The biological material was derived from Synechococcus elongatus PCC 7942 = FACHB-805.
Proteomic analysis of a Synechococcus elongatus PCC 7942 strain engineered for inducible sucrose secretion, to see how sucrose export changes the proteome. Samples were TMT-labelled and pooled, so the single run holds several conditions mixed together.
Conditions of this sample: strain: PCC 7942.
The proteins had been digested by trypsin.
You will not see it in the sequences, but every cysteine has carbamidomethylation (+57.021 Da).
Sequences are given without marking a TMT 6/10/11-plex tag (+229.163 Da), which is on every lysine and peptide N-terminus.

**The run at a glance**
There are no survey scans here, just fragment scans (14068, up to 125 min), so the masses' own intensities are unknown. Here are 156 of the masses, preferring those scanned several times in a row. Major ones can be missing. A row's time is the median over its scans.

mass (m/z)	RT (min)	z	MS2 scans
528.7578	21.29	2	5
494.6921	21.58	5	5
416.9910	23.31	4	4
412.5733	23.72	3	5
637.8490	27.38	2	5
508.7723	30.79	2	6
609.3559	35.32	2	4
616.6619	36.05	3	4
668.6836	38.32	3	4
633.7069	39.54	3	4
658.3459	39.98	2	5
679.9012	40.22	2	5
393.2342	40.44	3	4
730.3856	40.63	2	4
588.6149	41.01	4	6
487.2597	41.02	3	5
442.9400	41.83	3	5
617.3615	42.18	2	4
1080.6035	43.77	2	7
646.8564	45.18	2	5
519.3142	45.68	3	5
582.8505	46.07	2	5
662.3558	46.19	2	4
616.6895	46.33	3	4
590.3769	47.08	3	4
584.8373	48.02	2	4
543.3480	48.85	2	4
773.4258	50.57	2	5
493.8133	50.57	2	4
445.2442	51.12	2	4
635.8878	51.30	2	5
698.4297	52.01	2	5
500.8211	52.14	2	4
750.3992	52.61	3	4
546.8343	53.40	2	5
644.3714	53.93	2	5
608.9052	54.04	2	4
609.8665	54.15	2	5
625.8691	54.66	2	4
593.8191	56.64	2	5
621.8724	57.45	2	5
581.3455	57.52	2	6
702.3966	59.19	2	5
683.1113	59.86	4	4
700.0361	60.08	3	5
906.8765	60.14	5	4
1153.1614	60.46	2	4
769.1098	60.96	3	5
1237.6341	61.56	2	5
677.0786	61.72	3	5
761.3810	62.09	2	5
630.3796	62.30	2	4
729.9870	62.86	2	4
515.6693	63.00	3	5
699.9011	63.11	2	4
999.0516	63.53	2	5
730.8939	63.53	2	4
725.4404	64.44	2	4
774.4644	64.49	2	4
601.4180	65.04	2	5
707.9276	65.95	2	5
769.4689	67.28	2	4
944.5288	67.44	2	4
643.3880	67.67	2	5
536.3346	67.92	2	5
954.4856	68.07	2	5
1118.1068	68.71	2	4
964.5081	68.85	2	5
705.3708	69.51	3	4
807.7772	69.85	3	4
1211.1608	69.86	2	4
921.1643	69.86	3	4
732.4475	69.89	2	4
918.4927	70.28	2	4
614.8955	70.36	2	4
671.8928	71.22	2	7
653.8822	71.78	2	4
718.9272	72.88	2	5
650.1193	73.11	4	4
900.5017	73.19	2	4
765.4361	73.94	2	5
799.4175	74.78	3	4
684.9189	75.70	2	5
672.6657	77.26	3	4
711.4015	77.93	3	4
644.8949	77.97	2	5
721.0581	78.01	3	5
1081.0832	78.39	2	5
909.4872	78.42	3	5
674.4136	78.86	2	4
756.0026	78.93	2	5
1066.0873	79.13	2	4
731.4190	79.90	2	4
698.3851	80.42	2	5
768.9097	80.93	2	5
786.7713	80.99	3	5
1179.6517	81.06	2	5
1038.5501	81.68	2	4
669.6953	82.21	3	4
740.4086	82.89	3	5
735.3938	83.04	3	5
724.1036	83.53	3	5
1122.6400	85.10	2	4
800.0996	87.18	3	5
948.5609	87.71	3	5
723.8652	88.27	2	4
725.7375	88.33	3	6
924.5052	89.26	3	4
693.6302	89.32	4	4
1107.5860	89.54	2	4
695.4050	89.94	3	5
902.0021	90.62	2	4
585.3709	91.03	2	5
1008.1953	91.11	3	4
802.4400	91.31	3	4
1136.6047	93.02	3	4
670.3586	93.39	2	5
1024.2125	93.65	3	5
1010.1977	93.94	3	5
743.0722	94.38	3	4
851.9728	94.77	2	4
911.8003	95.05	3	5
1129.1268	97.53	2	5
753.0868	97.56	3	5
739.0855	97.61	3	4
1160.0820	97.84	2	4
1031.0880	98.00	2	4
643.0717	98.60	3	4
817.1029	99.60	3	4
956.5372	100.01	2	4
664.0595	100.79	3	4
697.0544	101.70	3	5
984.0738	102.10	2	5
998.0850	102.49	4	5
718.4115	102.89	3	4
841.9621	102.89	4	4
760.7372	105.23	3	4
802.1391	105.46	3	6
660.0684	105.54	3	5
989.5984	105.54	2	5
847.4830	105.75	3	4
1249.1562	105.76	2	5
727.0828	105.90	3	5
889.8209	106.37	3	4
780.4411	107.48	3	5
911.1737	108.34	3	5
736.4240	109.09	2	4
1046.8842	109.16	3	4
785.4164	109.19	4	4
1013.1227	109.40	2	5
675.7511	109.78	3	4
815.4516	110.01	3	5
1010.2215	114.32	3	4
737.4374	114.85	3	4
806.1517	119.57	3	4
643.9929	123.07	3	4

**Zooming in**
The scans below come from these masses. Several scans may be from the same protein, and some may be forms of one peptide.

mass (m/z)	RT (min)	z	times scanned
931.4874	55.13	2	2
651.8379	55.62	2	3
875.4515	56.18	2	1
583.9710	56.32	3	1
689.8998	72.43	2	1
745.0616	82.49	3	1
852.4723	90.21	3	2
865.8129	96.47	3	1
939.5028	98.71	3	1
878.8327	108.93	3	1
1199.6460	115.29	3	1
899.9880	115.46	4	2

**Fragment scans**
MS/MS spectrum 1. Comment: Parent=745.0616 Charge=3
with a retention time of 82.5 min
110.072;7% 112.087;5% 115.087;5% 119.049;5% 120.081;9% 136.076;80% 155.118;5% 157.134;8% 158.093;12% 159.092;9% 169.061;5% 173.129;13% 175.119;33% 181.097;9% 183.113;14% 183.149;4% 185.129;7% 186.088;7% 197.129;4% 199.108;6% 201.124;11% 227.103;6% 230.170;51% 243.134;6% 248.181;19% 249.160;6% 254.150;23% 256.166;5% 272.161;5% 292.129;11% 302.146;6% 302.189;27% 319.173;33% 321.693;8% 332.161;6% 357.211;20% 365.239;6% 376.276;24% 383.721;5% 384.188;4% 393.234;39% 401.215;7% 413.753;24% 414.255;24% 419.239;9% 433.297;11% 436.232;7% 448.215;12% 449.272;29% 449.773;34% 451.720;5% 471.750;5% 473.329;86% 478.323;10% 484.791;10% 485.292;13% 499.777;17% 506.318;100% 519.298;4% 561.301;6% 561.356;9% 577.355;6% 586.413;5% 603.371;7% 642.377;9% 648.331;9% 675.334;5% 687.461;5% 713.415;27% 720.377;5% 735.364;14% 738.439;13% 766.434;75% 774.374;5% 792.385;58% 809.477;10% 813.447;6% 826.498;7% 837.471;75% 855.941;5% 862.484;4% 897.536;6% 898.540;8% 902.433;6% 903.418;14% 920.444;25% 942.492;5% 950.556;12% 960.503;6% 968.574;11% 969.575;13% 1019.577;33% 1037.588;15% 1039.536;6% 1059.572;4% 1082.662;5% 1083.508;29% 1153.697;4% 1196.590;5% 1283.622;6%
Peptide call: YLPYALSLYQGSSIEGSR
Assignment confidence: almost certain, 99%
Runners-up: none found
Explained peaks: 112.087 -> immonium R-NH3, 136.076 -> immonium Y, 157.134 -> int(AL-CO), 158.093 -> y1-NH3+, 173.129 -> int(LS-CO), 175.119 -> y1+, 183.113 -> int(LS-H2O), 185.129 -> int(AL), 186.088 -> int(QG), 201.124 -> int(LS), 230.170 -> intact tag, 243.134 -> int(IE), 254.150 -> int(ALS-H2O), 272.161 -> int(ALS), 292.129 -> int(YQ), 302.146 -> y3-NH3+, 319.173 -> y3+, 332.161 -> int(PYA), 365.239 -> a1+, 393.234 -> b1+, 448.215 -> y4+, 451.720 -> y9-H2O++, 478.323 -> a2+, 506.318 -> b2+, 561.301 -> y5+, 603.371 -> b3+, 648.331 -> y6+, 735.364 -> y7+, 738.439 -> a4+, 766.434 -> b4+, 774.374 -> y8-H2O+, 792.385 -> y8+, 809.477 -> a5+, 837.471 -> b5+, 902.433 -> y9-H2O+, 903.418 -> y9-NH3+, 920.444 -> y9+, 950.556 -> b6+, 1019.577 -> b7-H2O+, 1037.588 -> b7+, 1083.508 -> y10+, 1196.590 -> y11+, 1283.622 -> y12+
Probable second peptide in the scan: VGGAQAIAALAYGTATIPK (3+), giving 376.276 -> y1+, 473.329 -> y2+, 586.413 -> y3+, 642.377 -> b5+, 687.461 -> y4+, 713.415 -> b6+, 826.498 -> b7+, 897.536 -> b8+, 968.574 -> b9+

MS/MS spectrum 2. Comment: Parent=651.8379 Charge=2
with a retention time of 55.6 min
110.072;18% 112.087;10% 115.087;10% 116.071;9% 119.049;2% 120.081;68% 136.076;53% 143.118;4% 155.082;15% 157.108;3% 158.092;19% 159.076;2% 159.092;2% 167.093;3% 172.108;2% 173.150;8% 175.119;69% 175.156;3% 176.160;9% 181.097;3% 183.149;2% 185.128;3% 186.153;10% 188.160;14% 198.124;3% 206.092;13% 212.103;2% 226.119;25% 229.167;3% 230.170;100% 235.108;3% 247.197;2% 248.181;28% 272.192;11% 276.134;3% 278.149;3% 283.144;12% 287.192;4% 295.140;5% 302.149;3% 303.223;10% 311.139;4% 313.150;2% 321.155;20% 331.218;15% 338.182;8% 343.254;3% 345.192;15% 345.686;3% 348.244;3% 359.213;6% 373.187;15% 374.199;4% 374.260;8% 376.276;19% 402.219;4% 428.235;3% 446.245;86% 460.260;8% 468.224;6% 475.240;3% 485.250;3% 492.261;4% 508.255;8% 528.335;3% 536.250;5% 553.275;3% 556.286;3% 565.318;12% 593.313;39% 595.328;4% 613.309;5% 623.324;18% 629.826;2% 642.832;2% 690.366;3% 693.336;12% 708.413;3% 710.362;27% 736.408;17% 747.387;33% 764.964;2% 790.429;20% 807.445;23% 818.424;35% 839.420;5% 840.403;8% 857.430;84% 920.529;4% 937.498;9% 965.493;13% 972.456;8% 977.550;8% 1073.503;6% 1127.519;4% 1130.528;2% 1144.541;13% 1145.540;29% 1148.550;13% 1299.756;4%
Peptide call: TDFPGAFYR
Assignment confidence: almost certain, 99%
Runners-up: none found
Explained peaks: 112.087 -> immonium R-NH3, 120.081 -> immonium F, 136.076 -> immonium Y, 155.082 -> int(PG), 157.108 -> y1-H2O+, 158.092 -> y1-NH3+, 175.119 -> y1+, 226.119 -> int(PGA), 230.170 -> intact tag, 276.134 -> int(GAF), 283.144 -> int(FY-CO), 302.149 -> int(FPG), 303.223 -> a1+, 311.139 -> int(FY), 321.155 -> y2-NH3+, 331.218 -> b1+, 338.182 -> y2+, 373.187 -> int(FPGA), 428.235 -> b2-H2O+, 446.245 -> b2+, 468.224 -> y3-NH3+, 485.250 -> y3+, 536.250 -> int(PGAFY), 556.286 -> y4+, 565.318 -> a3+, 593.313 -> b3+, 613.309 -> y5+, 642.832 -> p-H2O++, 690.366 -> b4+, 693.336 -> y6-NH3+, 710.362 -> y6+, 747.387 -> b5+, 790.429 -> a6+, 818.424 -> b6+, 840.403 -> y7-NH3+, 857.430 -> y7+, 937.498 -> a7+, 965.493 -> b7+, 972.456 -> y8+

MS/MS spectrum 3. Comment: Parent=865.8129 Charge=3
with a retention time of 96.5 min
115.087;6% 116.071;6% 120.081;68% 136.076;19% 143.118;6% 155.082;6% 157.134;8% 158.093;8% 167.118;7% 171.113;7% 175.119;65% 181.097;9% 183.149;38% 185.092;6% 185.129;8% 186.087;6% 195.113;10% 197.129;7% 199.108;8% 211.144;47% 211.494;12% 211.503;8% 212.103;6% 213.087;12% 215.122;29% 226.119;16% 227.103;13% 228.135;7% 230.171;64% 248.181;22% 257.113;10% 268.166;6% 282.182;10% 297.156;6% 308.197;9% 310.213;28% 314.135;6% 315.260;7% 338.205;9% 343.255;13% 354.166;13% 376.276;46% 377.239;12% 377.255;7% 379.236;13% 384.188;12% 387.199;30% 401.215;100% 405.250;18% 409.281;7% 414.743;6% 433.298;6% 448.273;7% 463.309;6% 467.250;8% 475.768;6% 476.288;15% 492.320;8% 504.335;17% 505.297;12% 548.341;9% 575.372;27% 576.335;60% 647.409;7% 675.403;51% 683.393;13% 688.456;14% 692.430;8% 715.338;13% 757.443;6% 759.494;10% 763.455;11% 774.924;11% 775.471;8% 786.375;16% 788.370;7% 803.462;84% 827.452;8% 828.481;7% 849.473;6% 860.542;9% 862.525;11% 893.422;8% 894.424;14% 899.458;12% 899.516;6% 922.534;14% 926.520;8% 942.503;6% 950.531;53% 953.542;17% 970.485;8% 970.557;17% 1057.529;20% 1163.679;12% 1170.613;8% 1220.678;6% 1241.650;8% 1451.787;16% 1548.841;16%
Peptide call: FAGAVQFPPPLALSAIAAQDPER
Assignment confidence: almost certain, 99%
Runners-up: none found
Explained peaks: 120.081 -> immonium F, 143.118 -> int(AV-CO), 157.134 -> int(LA-CO), 158.093 -> y1-NH3+, 167.118 -> int(PP-CO), 171.113 -> int(AV), 175.119 -> y1+, 183.149 -> int(PL-CO), 185.092 -> int(DP-CO), 185.129 -> int(LA), 195.113 -> int(PP), 199.108 -> int(PE-CO), 211.144 -> int(PL), 213.087 -> int(DP), 227.103 -> int(PE), 228.135 -> int(VQ), 230.171 -> intact tag, 282.182 -> int(PLA), 308.197 -> int(PPL), 377.239 -> b1+, 379.236 -> int(PPLA), 384.188 -> y3-NH3+, 401.215 -> y3+, 405.250 -> int(PPPL), 448.273 -> b2+, 476.288 -> int(PPPLA), 492.320 -> int(PPLAL), 505.297 -> b3+, 548.341 -> a4+, 576.335 -> b4+, 647.409 -> a5+, 675.403 -> b5+, 715.338 -> y6+, 774.924 -> y15++, 775.471 -> a6+, 786.375 -> y7+, 803.462 -> b6+, 899.458 -> y8+, 922.534 -> a7+, 950.531 -> b7+, 1057.529 -> y10+, 1170.613 -> y11+, 1241.650 -> y12+, 1451.787 -> y14+, 1548.841 -> y15+

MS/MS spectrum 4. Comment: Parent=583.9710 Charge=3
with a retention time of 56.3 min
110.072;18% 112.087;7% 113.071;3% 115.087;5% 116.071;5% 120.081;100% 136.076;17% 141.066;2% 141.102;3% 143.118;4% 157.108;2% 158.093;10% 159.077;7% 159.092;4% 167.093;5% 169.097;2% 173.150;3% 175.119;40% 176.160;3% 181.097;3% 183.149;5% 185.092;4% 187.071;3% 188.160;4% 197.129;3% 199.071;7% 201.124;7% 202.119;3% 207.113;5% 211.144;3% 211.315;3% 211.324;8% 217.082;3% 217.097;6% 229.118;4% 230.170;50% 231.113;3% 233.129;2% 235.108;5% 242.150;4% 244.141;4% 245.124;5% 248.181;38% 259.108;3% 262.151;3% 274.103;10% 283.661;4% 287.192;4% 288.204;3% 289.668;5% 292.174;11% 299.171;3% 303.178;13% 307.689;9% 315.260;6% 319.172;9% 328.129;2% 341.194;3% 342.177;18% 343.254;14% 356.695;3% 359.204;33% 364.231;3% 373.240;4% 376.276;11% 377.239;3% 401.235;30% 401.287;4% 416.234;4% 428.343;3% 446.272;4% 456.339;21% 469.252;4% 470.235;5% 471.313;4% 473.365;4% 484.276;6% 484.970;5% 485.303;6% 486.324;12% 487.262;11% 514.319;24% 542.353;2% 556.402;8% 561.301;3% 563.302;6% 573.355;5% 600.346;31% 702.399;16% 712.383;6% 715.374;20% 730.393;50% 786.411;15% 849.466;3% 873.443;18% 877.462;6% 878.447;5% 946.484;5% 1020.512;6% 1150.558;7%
Peptide call: GNLSEFSADLQPSR
Assignment confidence: almost certain, 99%
Runners-up: none found
Explained peaks: 112.087 -> immonium R-NH3, 120.081 -> immonium F, 141.066 -> int(SA-H2O), 157.108 -> y1-H2O+, 158.093 -> y1-NH3+, 159.077 -> int(SA), 175.119 -> y1+, 185.092 -> int(PS), 187.071 -> int(AD), 199.071 -> int(SE-H2O), 201.124 -> int(LS), 207.113 -> int(FS-CO), 217.082 -> int(SE), 217.097 -> int(FS-H2O), 229.118 -> int(DL), 230.170 -> intact tag, 235.108 -> int(FS), 242.150 -> int(LQ), 244.141 -> y2-H2O+, 245.124 -> y2-NH3+, 262.151 -> y2+, 274.103 -> int(SAD), 287.192 -> b1+, 341.194 -> y3-H2O+, 342.177 -> y3-NH3+, 359.204 -> y3+, 373.240 -> a2+, 401.235 -> b2+, 469.252 -> y4-H2O+, 470.235 -> y4-NH3+, 486.324 -> a3+, 487.262 -> y4+, 514.319 -> b3+, 600.346 -> y5+, 702.399 -> a5+, 712.383 -> b5-H2O+, 715.374 -> y6+, 730.393 -> b5+, 786.411 -> y7+, 849.466 -> a6+, 873.443 -> y8+, 877.462 -> b6+, 946.484 -> b7-H2O+, 1020.512 -> y9+, 1150.558 -> b9+

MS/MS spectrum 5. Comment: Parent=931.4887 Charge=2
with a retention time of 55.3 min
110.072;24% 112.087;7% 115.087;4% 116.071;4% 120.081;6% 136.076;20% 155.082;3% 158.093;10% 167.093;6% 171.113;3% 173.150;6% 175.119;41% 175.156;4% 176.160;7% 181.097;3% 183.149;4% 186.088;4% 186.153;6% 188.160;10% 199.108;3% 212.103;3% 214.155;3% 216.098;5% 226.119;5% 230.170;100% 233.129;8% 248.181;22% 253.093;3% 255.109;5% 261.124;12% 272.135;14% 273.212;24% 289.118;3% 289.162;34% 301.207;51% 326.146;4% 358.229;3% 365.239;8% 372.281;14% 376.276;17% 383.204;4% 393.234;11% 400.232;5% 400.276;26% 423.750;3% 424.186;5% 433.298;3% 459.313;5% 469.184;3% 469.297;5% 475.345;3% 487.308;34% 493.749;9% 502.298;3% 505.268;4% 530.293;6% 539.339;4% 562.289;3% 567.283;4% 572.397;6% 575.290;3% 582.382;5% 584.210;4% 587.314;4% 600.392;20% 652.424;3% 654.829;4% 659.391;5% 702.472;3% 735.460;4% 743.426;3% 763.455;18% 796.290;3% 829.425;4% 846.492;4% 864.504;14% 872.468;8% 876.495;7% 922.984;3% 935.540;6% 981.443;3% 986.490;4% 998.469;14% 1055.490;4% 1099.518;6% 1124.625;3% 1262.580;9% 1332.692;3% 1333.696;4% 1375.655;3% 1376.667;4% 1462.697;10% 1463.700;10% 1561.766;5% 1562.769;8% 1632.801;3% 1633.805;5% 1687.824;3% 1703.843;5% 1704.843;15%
Peptide call: AVSLYTPYYSQANR
Assignment confidence: almost certain, 99%
Runners-up: none found
Explained peaks: 112.087 -> immonium R-NH3, 136.076 -> immonium Y, 158.093 -> y1-NH3+, 171.113 -> int(TP-CO), 175.119 -> y1+, 181.097 -> int(TP-H2O), 186.088 -> int(AN), 199.108 -> int(TP), 216.098 -> int(SQ), 230.170 -> intact tag, 233.129 -> int(PY-CO), 261.124 -> int(PY), 272.135 -> y2-NH3+, 273.212 -> a1+, 289.162 -> y2+, 301.207 -> b1+, 372.281 -> a2+, 400.276 -> b2+, 424.186 -> int(PYY), 459.313 -> a3+, 469.297 -> b3-H2O+, 487.308 -> b3+, 572.397 -> a4+, 575.290 -> y5+, 582.382 -> b4-H2O+, 600.392 -> b4+, 735.460 -> a5+, 763.455 -> b5+, 846.492 -> b6-H2O+, 864.504 -> b6+, 981.443 -> y8-NH3+, 998.469 -> y8+, 1099.518 -> y9+, 1124.625 -> b8+, 1262.580 -> y10+, 1375.655 -> y11+, 1376.667 -> y11+ M+1, 1462.697 -> y12+, 1463.700 -> y12+ M+1, 1561.766 -> y13+, 1562.769 -> y13+ M+1

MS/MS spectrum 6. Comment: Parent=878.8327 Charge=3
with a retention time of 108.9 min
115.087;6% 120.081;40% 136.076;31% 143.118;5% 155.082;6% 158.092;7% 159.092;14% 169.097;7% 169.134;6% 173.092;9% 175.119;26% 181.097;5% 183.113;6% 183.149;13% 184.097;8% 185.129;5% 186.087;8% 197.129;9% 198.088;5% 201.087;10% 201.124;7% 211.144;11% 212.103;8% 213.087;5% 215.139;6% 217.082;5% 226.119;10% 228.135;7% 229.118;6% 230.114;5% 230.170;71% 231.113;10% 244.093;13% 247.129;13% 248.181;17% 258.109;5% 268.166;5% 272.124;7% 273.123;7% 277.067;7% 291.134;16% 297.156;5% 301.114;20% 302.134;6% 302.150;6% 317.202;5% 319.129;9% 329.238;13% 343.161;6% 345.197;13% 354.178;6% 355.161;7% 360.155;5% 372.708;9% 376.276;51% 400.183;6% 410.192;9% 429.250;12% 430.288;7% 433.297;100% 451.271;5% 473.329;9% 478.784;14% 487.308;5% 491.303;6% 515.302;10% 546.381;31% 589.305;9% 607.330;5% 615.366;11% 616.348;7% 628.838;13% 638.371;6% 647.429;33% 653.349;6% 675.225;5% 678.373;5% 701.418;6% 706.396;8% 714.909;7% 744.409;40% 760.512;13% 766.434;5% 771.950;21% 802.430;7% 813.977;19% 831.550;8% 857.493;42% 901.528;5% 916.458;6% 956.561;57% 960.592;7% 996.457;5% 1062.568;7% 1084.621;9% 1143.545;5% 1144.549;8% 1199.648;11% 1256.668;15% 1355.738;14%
Peptide call: SIGQELVQDGVFTAEALTLGK
Assignment confidence: almost certain, 99%
Runners-up: none found
Explained peaks: 120.081 -> immonium F, 230.170 -> intact tag, 272.124 -> int(DGV), 301.114 -> int(QDG), 302.134 -> int(TAE), 317.202 -> b1+, 343.161 -> int(VQD), 376.276 -> y1+, 400.183 -> int(VQDG), 430.288 -> b2+, 433.297 -> y2+, 487.308 -> b3+, 546.381 -> y3+, 615.366 -> b4+, 647.429 -> y4+, 744.409 -> b5+, 760.512 -> y5+, 831.550 -> y6+, 857.493 -> b6+, 956.561 -> b7+, 960.592 -> y7+, 1084.621 -> b8+, 1199.648 -> b9+, 1256.668 -> b10+, 1355.738 -> b11+

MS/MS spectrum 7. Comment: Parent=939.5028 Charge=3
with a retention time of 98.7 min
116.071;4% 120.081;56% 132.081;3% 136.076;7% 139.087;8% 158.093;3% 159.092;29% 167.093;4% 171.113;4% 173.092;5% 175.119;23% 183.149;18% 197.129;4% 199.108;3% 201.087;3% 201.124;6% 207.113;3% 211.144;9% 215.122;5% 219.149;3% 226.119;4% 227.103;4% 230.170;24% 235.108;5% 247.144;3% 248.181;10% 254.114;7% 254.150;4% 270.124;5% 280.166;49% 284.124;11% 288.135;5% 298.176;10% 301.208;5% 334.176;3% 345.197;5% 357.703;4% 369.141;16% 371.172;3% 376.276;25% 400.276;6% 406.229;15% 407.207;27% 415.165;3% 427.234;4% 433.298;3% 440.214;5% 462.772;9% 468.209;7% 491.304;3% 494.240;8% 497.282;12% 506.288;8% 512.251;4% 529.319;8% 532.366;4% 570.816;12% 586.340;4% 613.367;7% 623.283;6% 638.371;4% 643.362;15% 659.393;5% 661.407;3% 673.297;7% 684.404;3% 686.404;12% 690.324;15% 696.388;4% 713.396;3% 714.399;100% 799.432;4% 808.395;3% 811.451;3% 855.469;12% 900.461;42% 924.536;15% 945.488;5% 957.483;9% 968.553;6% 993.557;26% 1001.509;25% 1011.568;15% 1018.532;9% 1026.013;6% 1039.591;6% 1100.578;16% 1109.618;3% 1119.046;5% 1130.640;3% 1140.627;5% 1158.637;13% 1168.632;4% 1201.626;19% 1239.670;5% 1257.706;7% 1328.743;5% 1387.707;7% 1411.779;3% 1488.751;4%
Peptide call: AVEGGAPISFVATWTVTPLPADMTR
Assignment confidence: almost certain, 99%
Runners-up: none found
Explained peaks: 120.081 -> immonium F, 158.093 -> y1-NH3+, 159.092 -> immonium W, 171.113 -> int(VA), 173.092 -> int(AT), 175.119 -> y1+, 183.149 -> int(PI-CO), 199.108 -> int(TP), 201.124 -> int(IS), 207.113 -> int(SF-CO), 211.144 -> int(PI), 219.149 -> int(FV-CO), 226.119 -> int(GAP), 230.170 -> intact tag, 235.108 -> int(SF), 247.144 -> int(FV), 280.166 -> int(PIS-H2O), 284.124 -> int(PAD), 288.135 -> y5-H2O++, 298.176 -> int(PIS), 301.208 -> b1+, 334.176 -> int(SFV), 400.276 -> b2+, 407.207 -> y3+, 415.165 -> int(PADM), 529.319 -> b3+, 586.340 -> b4+, 643.362 -> b5+, 673.297 -> y6-NH3+, 686.404 -> a6+, 690.324 -> y6+, 696.388 -> b6-H2O+, 714.399 -> b6+, 811.451 -> b7+, 900.461 -> y8+, 924.536 -> b8+, 993.557 -> b9-H2O+, 1001.509 -> y9+, 1011.568 -> b9+, 1100.578 -> y10+, 1130.640 -> a10+, 1140.627 -> b10-H2O+, 1158.637 -> b10+, 1201.626 -> y11+, 1257.706 -> b11+, 1328.743 -> b12+, 1387.707 -> y12+, 1411.779 -> b13-H2O+, 1488.751 -> y13+

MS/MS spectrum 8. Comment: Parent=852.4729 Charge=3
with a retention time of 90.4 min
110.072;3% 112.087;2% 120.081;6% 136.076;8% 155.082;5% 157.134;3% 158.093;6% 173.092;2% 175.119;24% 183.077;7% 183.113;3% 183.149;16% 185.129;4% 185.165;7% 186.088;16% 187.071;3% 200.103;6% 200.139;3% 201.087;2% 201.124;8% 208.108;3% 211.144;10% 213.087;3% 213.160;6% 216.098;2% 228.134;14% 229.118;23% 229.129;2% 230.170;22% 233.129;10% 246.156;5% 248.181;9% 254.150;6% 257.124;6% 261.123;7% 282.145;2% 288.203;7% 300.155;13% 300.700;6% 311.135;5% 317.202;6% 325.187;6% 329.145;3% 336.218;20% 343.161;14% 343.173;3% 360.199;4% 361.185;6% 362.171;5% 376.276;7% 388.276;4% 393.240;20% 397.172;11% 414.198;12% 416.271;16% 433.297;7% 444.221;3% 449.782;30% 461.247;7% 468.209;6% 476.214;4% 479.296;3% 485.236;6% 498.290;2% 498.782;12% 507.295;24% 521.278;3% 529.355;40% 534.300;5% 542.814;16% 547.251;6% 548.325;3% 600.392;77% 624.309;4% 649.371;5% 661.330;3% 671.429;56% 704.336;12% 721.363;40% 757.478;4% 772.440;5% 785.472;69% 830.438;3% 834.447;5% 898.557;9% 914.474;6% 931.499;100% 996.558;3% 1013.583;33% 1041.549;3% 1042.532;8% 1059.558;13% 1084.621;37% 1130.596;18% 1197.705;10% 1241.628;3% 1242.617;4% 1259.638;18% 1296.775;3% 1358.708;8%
Peptide call: SVLAANLDALVEAQPLPYTNAR
Assignment confidence: almost certain, 99%
Runners-up: none found
Explained peaks: 112.087 -> immonium R-NH3, 136.076 -> immonium Y, 157.134 -> int(LA-CO), 158.093 -> y1-NH3+, 173.092 -> int(EA-CO), 175.119 -> y1+, 183.077 -> int(EA-H2O), 183.149 -> int(PL-CO), 185.129 -> int(LA), 185.165 -> int(VL-CO), 186.088 -> int(AN), 187.071 -> int(DA), 200.103 -> int(AQ), 200.139 -> int(NL-CO), 201.087 -> int(EA), 201.124 -> int(LD-CO), 211.144 -> int(PL), 213.160 -> int(VL), 216.098 -> int(TN), 228.134 -> int(NL), 229.118 -> int(LD), 229.129 -> y2-NH3+, 230.170 -> intact tag, 233.129 -> int(PY-CO), 246.156 -> y2+, 257.124 -> int(AAN), 261.123 -> int(PY), 300.155 -> int(LDA), 311.135 -> int(EAQ-H2O), 317.202 -> b1+, 329.145 -> int(EAQ), 343.161 -> int(NLD), 343.173 -> y3-NH3+, 360.199 -> y3+, 361.185 -> y6++, 362.171 -> int(PYT), 388.276 -> a2+, 414.198 -> int(ANLD), 416.271 -> b2+, 444.221 -> y4-NH3+, 461.247 -> y4+, 476.214 -> int(PYTN), 521.278 -> y9-H2O++, 529.355 -> b3+, 547.251 -> int(PYTNA), 600.392 -> b4+, 624.309 -> y5+, 671.429 -> b5+, 704.336 -> y6-NH3+, 721.363 -> y6+, 757.478 -> a6+, 785.472 -> b6+, 834.447 -> y7+, 898.557 -> b7+, 914.474 -> y8-NH3+, 931.499 -> y8+, 996.558 -> b8-NH3+, 1013.583 -> b8+, 1041.549 -> y9-H2O+, 1042.532 -> y9-NH3+, 1059.558 -> y9+, 1084.621 -> b9+, 1130.596 -> y10+, 1197.705 -> b10+, 1241.628 -> y11-H2O+, 1242.617 -> y11-NH3+, 1259.638 -> y11+, 1296.775 -> b11+, 1358.708 -> y12+

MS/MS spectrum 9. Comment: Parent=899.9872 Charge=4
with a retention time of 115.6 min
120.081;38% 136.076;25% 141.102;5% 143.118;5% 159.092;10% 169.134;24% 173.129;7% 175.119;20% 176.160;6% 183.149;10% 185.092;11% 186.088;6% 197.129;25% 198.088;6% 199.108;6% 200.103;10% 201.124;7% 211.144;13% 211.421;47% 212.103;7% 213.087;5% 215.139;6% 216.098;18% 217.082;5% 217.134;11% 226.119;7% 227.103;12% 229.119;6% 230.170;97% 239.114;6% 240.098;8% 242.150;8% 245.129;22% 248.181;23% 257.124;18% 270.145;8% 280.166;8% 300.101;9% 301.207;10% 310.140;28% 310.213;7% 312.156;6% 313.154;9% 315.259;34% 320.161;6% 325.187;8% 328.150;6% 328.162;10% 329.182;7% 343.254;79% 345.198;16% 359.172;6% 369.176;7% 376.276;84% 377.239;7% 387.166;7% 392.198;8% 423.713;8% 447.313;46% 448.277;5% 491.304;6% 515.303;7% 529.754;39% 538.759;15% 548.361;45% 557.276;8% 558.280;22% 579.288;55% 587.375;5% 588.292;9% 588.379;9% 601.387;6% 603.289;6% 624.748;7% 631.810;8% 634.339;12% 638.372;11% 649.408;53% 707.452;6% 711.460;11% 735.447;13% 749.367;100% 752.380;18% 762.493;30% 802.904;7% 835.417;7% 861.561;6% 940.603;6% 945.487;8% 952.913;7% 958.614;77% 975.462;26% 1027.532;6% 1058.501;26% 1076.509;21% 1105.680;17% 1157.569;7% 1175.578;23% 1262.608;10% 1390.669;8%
Peptide call: AFGEDPETVSQLTTAFIAGAQQFPVLTTAK
Assignment confidence: almost certain, 99%
Runners-up: none found
Explained peaks: 120.081 -> immonium F, 200.103 -> int(AGA), 230.170 -> intact tag, 242.150 -> int(IAG), 257.124 -> int(GAQ), 301.207 -> b1+, 310.140 -> int(PET-H2O), 310.213 -> int(PVL), 320.161 -> int(TAF), 328.150 -> int(PET), 328.162 -> int(AQQ), 329.182 -> int(SQL), 376.276 -> y1+, 447.313 -> y2+, 448.277 -> b2+, 548.361 -> y3+, 634.339 -> b4+, 649.408 -> y4+, 749.367 -> b5+, 762.493 -> y5+, 861.561 -> y6+, 940.603 -> y7-H2O+, 958.614 -> y7+, 975.462 -> b7+, 1058.501 -> b8-H2O+, 1076.509 -> b8+, 1105.680 -> y8+, 1157.569 -> b9-H2O+, 1175.578 -> b9+, 1262.608 -> b10+, 1390.669 -> b11+

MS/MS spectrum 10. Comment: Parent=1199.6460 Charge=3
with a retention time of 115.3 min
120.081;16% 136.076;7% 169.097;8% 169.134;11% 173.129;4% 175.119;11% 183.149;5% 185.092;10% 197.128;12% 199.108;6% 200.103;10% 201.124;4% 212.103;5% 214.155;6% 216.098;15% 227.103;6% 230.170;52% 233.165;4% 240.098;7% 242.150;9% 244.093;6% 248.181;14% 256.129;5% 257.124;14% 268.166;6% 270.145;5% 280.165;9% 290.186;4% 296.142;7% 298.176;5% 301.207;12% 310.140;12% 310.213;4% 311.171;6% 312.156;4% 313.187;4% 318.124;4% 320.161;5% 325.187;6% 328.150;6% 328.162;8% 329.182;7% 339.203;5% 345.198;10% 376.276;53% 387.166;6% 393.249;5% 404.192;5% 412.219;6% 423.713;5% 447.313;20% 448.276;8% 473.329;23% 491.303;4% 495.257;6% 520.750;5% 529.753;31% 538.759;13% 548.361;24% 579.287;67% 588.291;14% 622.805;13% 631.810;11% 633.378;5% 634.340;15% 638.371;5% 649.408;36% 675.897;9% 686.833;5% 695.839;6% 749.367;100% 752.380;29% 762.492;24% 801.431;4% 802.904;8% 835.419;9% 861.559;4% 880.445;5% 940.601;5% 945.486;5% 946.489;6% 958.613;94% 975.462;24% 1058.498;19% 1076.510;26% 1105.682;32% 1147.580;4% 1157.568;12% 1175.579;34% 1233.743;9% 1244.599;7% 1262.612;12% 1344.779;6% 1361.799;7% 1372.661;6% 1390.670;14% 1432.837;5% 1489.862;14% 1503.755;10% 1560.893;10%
Same neutral mass as scan 9, in a different charge state and at about the same time. Shared peaks include scan 9's y1+, y2+, y3+, y4+, y5+, y6+, y7+ and y8+.
Peptide call: AFGEDPETVSQLTTAFIAGAQQFPVLTTAK
Assignment confidence: almost certain, 99%
Runners-up: none found
Explained peaks: 120.081 -> immonium F, 169.134 -> int(PV-CO), 173.129 -> int(TV-CO), 197.128 -> int(PV), 199.108 -> int(PE-CO), 200.103 -> int(AQ), 201.124 -> int(TV), 214.155 -> int(QL-CO), 216.098 -> int(SQ), 227.103 -> int(PE), 230.170 -> intact tag, 242.150 -> int(QL), 257.124 -> int(QQ), 301.207 -> b1+, 310.140 -> int(PET-H2O), 310.213 -> int(PVL), 311.171 -> int(SQL-H2O), 313.187 -> int(IAGA), 320.161 -> int(TAF), 328.150 -> int(PET), 328.162 -> int(AQQ), 329.182 -> int(SQL), 376.276 -> y1+, 404.192 -> int(QQF), 447.313 -> y2+, 448.276 -> b2+, 548.361 -> y3+, 634.340 -> b4+, 649.408 -> y4+, 749.367 -> b5+, 762.492 -> y5+, 861.559 -> y6+, 940.601 -> y7-H2O+, 958.613 -> y7+, 975.462 -> b7+, 1058.498 -> b8-H2O+, 1076.510 -> b8+, 1105.682 -> y8+, 1147.580 -> a9+, 1157.568 -> b9-H2O+, 1175.579 -> b9+, 1233.743 -> y9+, 1244.599 -> b10-H2O+, 1262.612 -> b10+, 1344.779 -> y10-NH3+, 1361.799 -> y10+, 1372.661 -> b11-H2O+, 1390.670 -> b11+, 1432.837 -> y11+, 1489.862 -> y12+, 1503.755 -> b12+, 1560.893 -> y13+

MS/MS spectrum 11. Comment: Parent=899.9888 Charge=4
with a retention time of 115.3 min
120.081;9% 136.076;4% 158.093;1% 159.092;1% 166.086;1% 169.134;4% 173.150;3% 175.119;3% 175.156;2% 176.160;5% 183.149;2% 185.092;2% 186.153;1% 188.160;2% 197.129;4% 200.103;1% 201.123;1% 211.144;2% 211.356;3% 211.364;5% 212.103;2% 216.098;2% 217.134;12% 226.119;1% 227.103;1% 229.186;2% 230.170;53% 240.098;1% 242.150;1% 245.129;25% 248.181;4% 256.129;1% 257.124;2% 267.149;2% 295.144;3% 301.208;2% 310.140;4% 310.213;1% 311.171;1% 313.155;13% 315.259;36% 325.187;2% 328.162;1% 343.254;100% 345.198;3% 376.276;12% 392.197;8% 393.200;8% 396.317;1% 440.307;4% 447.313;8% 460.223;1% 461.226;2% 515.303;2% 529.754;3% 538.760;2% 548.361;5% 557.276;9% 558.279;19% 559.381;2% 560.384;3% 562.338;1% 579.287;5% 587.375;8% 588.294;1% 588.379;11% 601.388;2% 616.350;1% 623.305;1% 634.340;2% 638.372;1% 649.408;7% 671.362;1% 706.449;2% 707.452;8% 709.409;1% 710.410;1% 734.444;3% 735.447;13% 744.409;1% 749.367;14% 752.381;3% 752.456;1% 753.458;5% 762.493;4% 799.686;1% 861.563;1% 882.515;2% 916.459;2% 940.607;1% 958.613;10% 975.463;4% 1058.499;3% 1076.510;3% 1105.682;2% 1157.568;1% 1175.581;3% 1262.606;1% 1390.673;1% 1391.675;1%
The same precursor as scan 9 and at about the same time. Recurring here: scan 9's y1+, y2+, y3+, y4+, y5+, y6+, y7+ and y8+.
Peptide call: AFGEDPETVSQLTTAFIAGAQQFPVLTTAK
Assignment confidence: almost certain, 99%
Runners-up: none found
Explained peaks: 120.081 -> immonium F, 230.170 -> intact tag, 301.208 -> b1+, 376.276 -> y1+, 447.313 -> y2+, 548.361 -> y3+, 634.340 -> b4+, 649.408 -> y4+, 749.367 -> b5+, 762.493 -> y5+, 861.563 -> y6+, 940.607 -> y7-H2O+, 958.613 -> y7+, 975.463 -> b7+, 1058.499 -> b8-H2O+, 1076.510 -> b8+, 1105.682 -> y8+, 1157.568 -> b9-H2O+, 1175.581 -> b9+, 1262.606 -> b10+, 1390.673 -> b11+, 1391.675 -> b11+ M+1

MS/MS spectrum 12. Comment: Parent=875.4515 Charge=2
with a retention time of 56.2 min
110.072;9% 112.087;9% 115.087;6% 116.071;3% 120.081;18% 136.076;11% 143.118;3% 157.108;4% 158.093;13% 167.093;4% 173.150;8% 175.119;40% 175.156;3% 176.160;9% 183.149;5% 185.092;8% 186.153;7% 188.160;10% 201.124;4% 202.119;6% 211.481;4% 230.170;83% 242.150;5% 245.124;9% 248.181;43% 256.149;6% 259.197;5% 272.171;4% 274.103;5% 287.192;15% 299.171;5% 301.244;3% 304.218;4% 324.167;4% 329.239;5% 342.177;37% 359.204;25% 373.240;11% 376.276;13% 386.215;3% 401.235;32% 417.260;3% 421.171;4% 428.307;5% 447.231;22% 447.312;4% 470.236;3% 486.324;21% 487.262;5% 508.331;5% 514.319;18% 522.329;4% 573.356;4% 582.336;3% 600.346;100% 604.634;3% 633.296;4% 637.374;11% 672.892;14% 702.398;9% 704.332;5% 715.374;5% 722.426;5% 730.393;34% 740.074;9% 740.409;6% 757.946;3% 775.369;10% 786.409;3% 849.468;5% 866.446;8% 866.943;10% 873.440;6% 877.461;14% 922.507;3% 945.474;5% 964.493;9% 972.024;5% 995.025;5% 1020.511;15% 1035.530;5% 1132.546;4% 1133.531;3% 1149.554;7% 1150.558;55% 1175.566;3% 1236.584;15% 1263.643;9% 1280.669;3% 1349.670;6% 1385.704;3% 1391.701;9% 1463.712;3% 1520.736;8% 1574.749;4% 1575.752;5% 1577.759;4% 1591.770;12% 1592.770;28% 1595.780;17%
The same neutral mass as scan 4, at another charge and at about the same time. The peaks in common include scan 4's y1+, y3+, y4+, y5+, y6+, y7+, y8+ and y9+.
Peptide call: GNLSEFSADLQPSR
Assignment confidence: almost certain, 99%
Runners-up: none found
Explained peaks: 112.087 -> immonium R-NH3, 120.081 -> immonium F, 157.108 -> y1-H2O+, 158.093 -> y1-NH3+, 175.119 -> y1+, 185.092 -> int(PS), 201.124 -> int(LS), 230.170 -> intact tag, 242.150 -> int(LQ), 245.124 -> y2-NH3+, 259.197 -> a1+, 274.103 -> int(SAD), 287.192 -> b1+, 342.177 -> y3-NH3+, 359.204 -> y3+, 373.240 -> a2+, 401.235 -> b2+, 421.171 -> int(FSAD), 470.236 -> y4-NH3+, 486.324 -> a3+, 487.262 -> y4+, 514.319 -> b3+, 582.336 -> y5-H2O+, 600.346 -> y5+, 702.398 -> a5+, 715.374 -> y6+, 730.393 -> b5+, 786.409 -> y7+, 849.468 -> a6+, 866.446 -> p-H2O++, 866.943 -> p-NH3++, 873.440 -> y8+, 877.461 -> b6+, 964.493 -> b7+, 1020.511 -> y9+, 1035.530 -> b8+, 1132.546 -> b9-H2O+, 1133.531 -> b9-NH3+, 1149.554 -> y10+, 1150.558 -> b9+, 1236.584 -> y11+, 1263.643 -> b10+, 1349.670 -> y12+, 1391.701 -> b11+, 1463.712 -> y13+

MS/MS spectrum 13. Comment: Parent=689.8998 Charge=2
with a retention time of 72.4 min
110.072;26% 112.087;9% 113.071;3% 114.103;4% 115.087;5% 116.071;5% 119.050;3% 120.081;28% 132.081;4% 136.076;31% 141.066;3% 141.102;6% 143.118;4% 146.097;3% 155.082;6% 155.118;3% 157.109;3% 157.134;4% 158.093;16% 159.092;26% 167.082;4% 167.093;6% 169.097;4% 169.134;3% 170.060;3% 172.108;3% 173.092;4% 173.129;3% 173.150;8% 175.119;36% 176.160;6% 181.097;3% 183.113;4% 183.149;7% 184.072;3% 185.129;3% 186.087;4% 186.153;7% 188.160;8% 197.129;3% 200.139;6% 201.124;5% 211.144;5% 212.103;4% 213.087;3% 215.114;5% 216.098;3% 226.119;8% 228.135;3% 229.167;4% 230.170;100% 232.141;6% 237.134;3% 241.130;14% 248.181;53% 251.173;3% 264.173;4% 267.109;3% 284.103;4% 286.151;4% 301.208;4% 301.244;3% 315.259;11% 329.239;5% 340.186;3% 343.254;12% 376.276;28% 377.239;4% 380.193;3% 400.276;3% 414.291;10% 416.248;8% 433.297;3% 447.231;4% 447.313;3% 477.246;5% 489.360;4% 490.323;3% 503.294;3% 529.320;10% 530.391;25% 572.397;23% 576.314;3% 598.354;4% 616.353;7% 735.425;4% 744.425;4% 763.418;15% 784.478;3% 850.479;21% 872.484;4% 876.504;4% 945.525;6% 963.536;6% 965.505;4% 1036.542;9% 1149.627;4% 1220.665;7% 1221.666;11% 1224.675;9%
Peptide call: LADSFISLAGR
Assignment confidence: almost certain, 99%
Runners-up: none found
Explained peaks: 112.087 -> immonium R-NH3, 120.081 -> immonium F, 157.109 -> y1-H2O+, 158.093 -> y1-NH3+, 175.119 -> y1+, 215.114 -> y2-NH3+, 230.170 -> intact tag, 232.141 -> y2+, 286.151 -> y3-NH3+, 315.259 -> a1+, 343.254 -> b1+, 414.291 -> b2+, 503.294 -> y5+, 529.320 -> b3+, 616.353 -> b4+, 735.425 -> a5+, 763.418 -> b5+, 850.479 -> y8+, 876.504 -> b6+, 945.525 -> b7-H2O+, 963.536 -> b7+, 965.505 -> y9+, 1036.542 -> y10+

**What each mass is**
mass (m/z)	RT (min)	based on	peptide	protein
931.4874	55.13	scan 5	AVSLYTPYYSQANR	Uncharacterized protein (Q31PX7)
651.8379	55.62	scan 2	TDFPGAFYR	Uncharacterized protein (Q31PX7)
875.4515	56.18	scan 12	GNLSEFSADLQPSR	txlA
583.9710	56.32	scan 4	GNLSEFSADLQPSR	txlA
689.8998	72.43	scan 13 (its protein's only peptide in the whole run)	LADSFISLAGR	kdpB (rests on one peptide)
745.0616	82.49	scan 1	YLPYALSLYQGSSIEGSR	Uncharacterized protein (Q31PX7)
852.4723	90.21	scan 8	SVLAANLDALVEAQPLPYTNAR	txlA
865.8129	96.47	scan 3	FAGAVQFPPPLALSAIAAQDPER	beta-N-acetylhexosaminidase (Q31RD3)
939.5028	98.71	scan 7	AVEGGAPISFVATWTVTPLPADMTR	Uncharacterized protein (Q31PX7)
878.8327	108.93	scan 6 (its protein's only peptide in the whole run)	SIGQELVQDGVFTAEALTLGK	peptidoglycan lytic exotransglycosylase (Q31R95) (rests on one peptide)
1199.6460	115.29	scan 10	AFGEDPETVSQLTTAFIAGAQQFPVLTTAK	beta-N-acetylhexosaminidase (Q31RD3)
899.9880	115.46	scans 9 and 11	AFGEDPETVSQLTTAFIAGAQQFPVLTTAK	beta-N-acetylhexosaminidase (Q31RD3)

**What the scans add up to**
- Scans 1, 2, 5 and 7: 4 peptides of Uncharacterized protein (Synpcc7942_0862, Q31PX7). These scans cover residues 13-26, 29-71 and 110-118 of its 125 residues.
- Scans 3, 9, 10 and 11: 2 peptides of beta-N-acetylhexosaminidase (Synpcc7942_0354, Q31RD3). These scans cover residues 98-120 and 164-193 of its 542 residues.
- Scans 4, 8 and 12: 2 peptides of Thiol:disulfide interchange protein TxlA (txlA, P35088). These scans cover residues 137-172 of its 191 residues.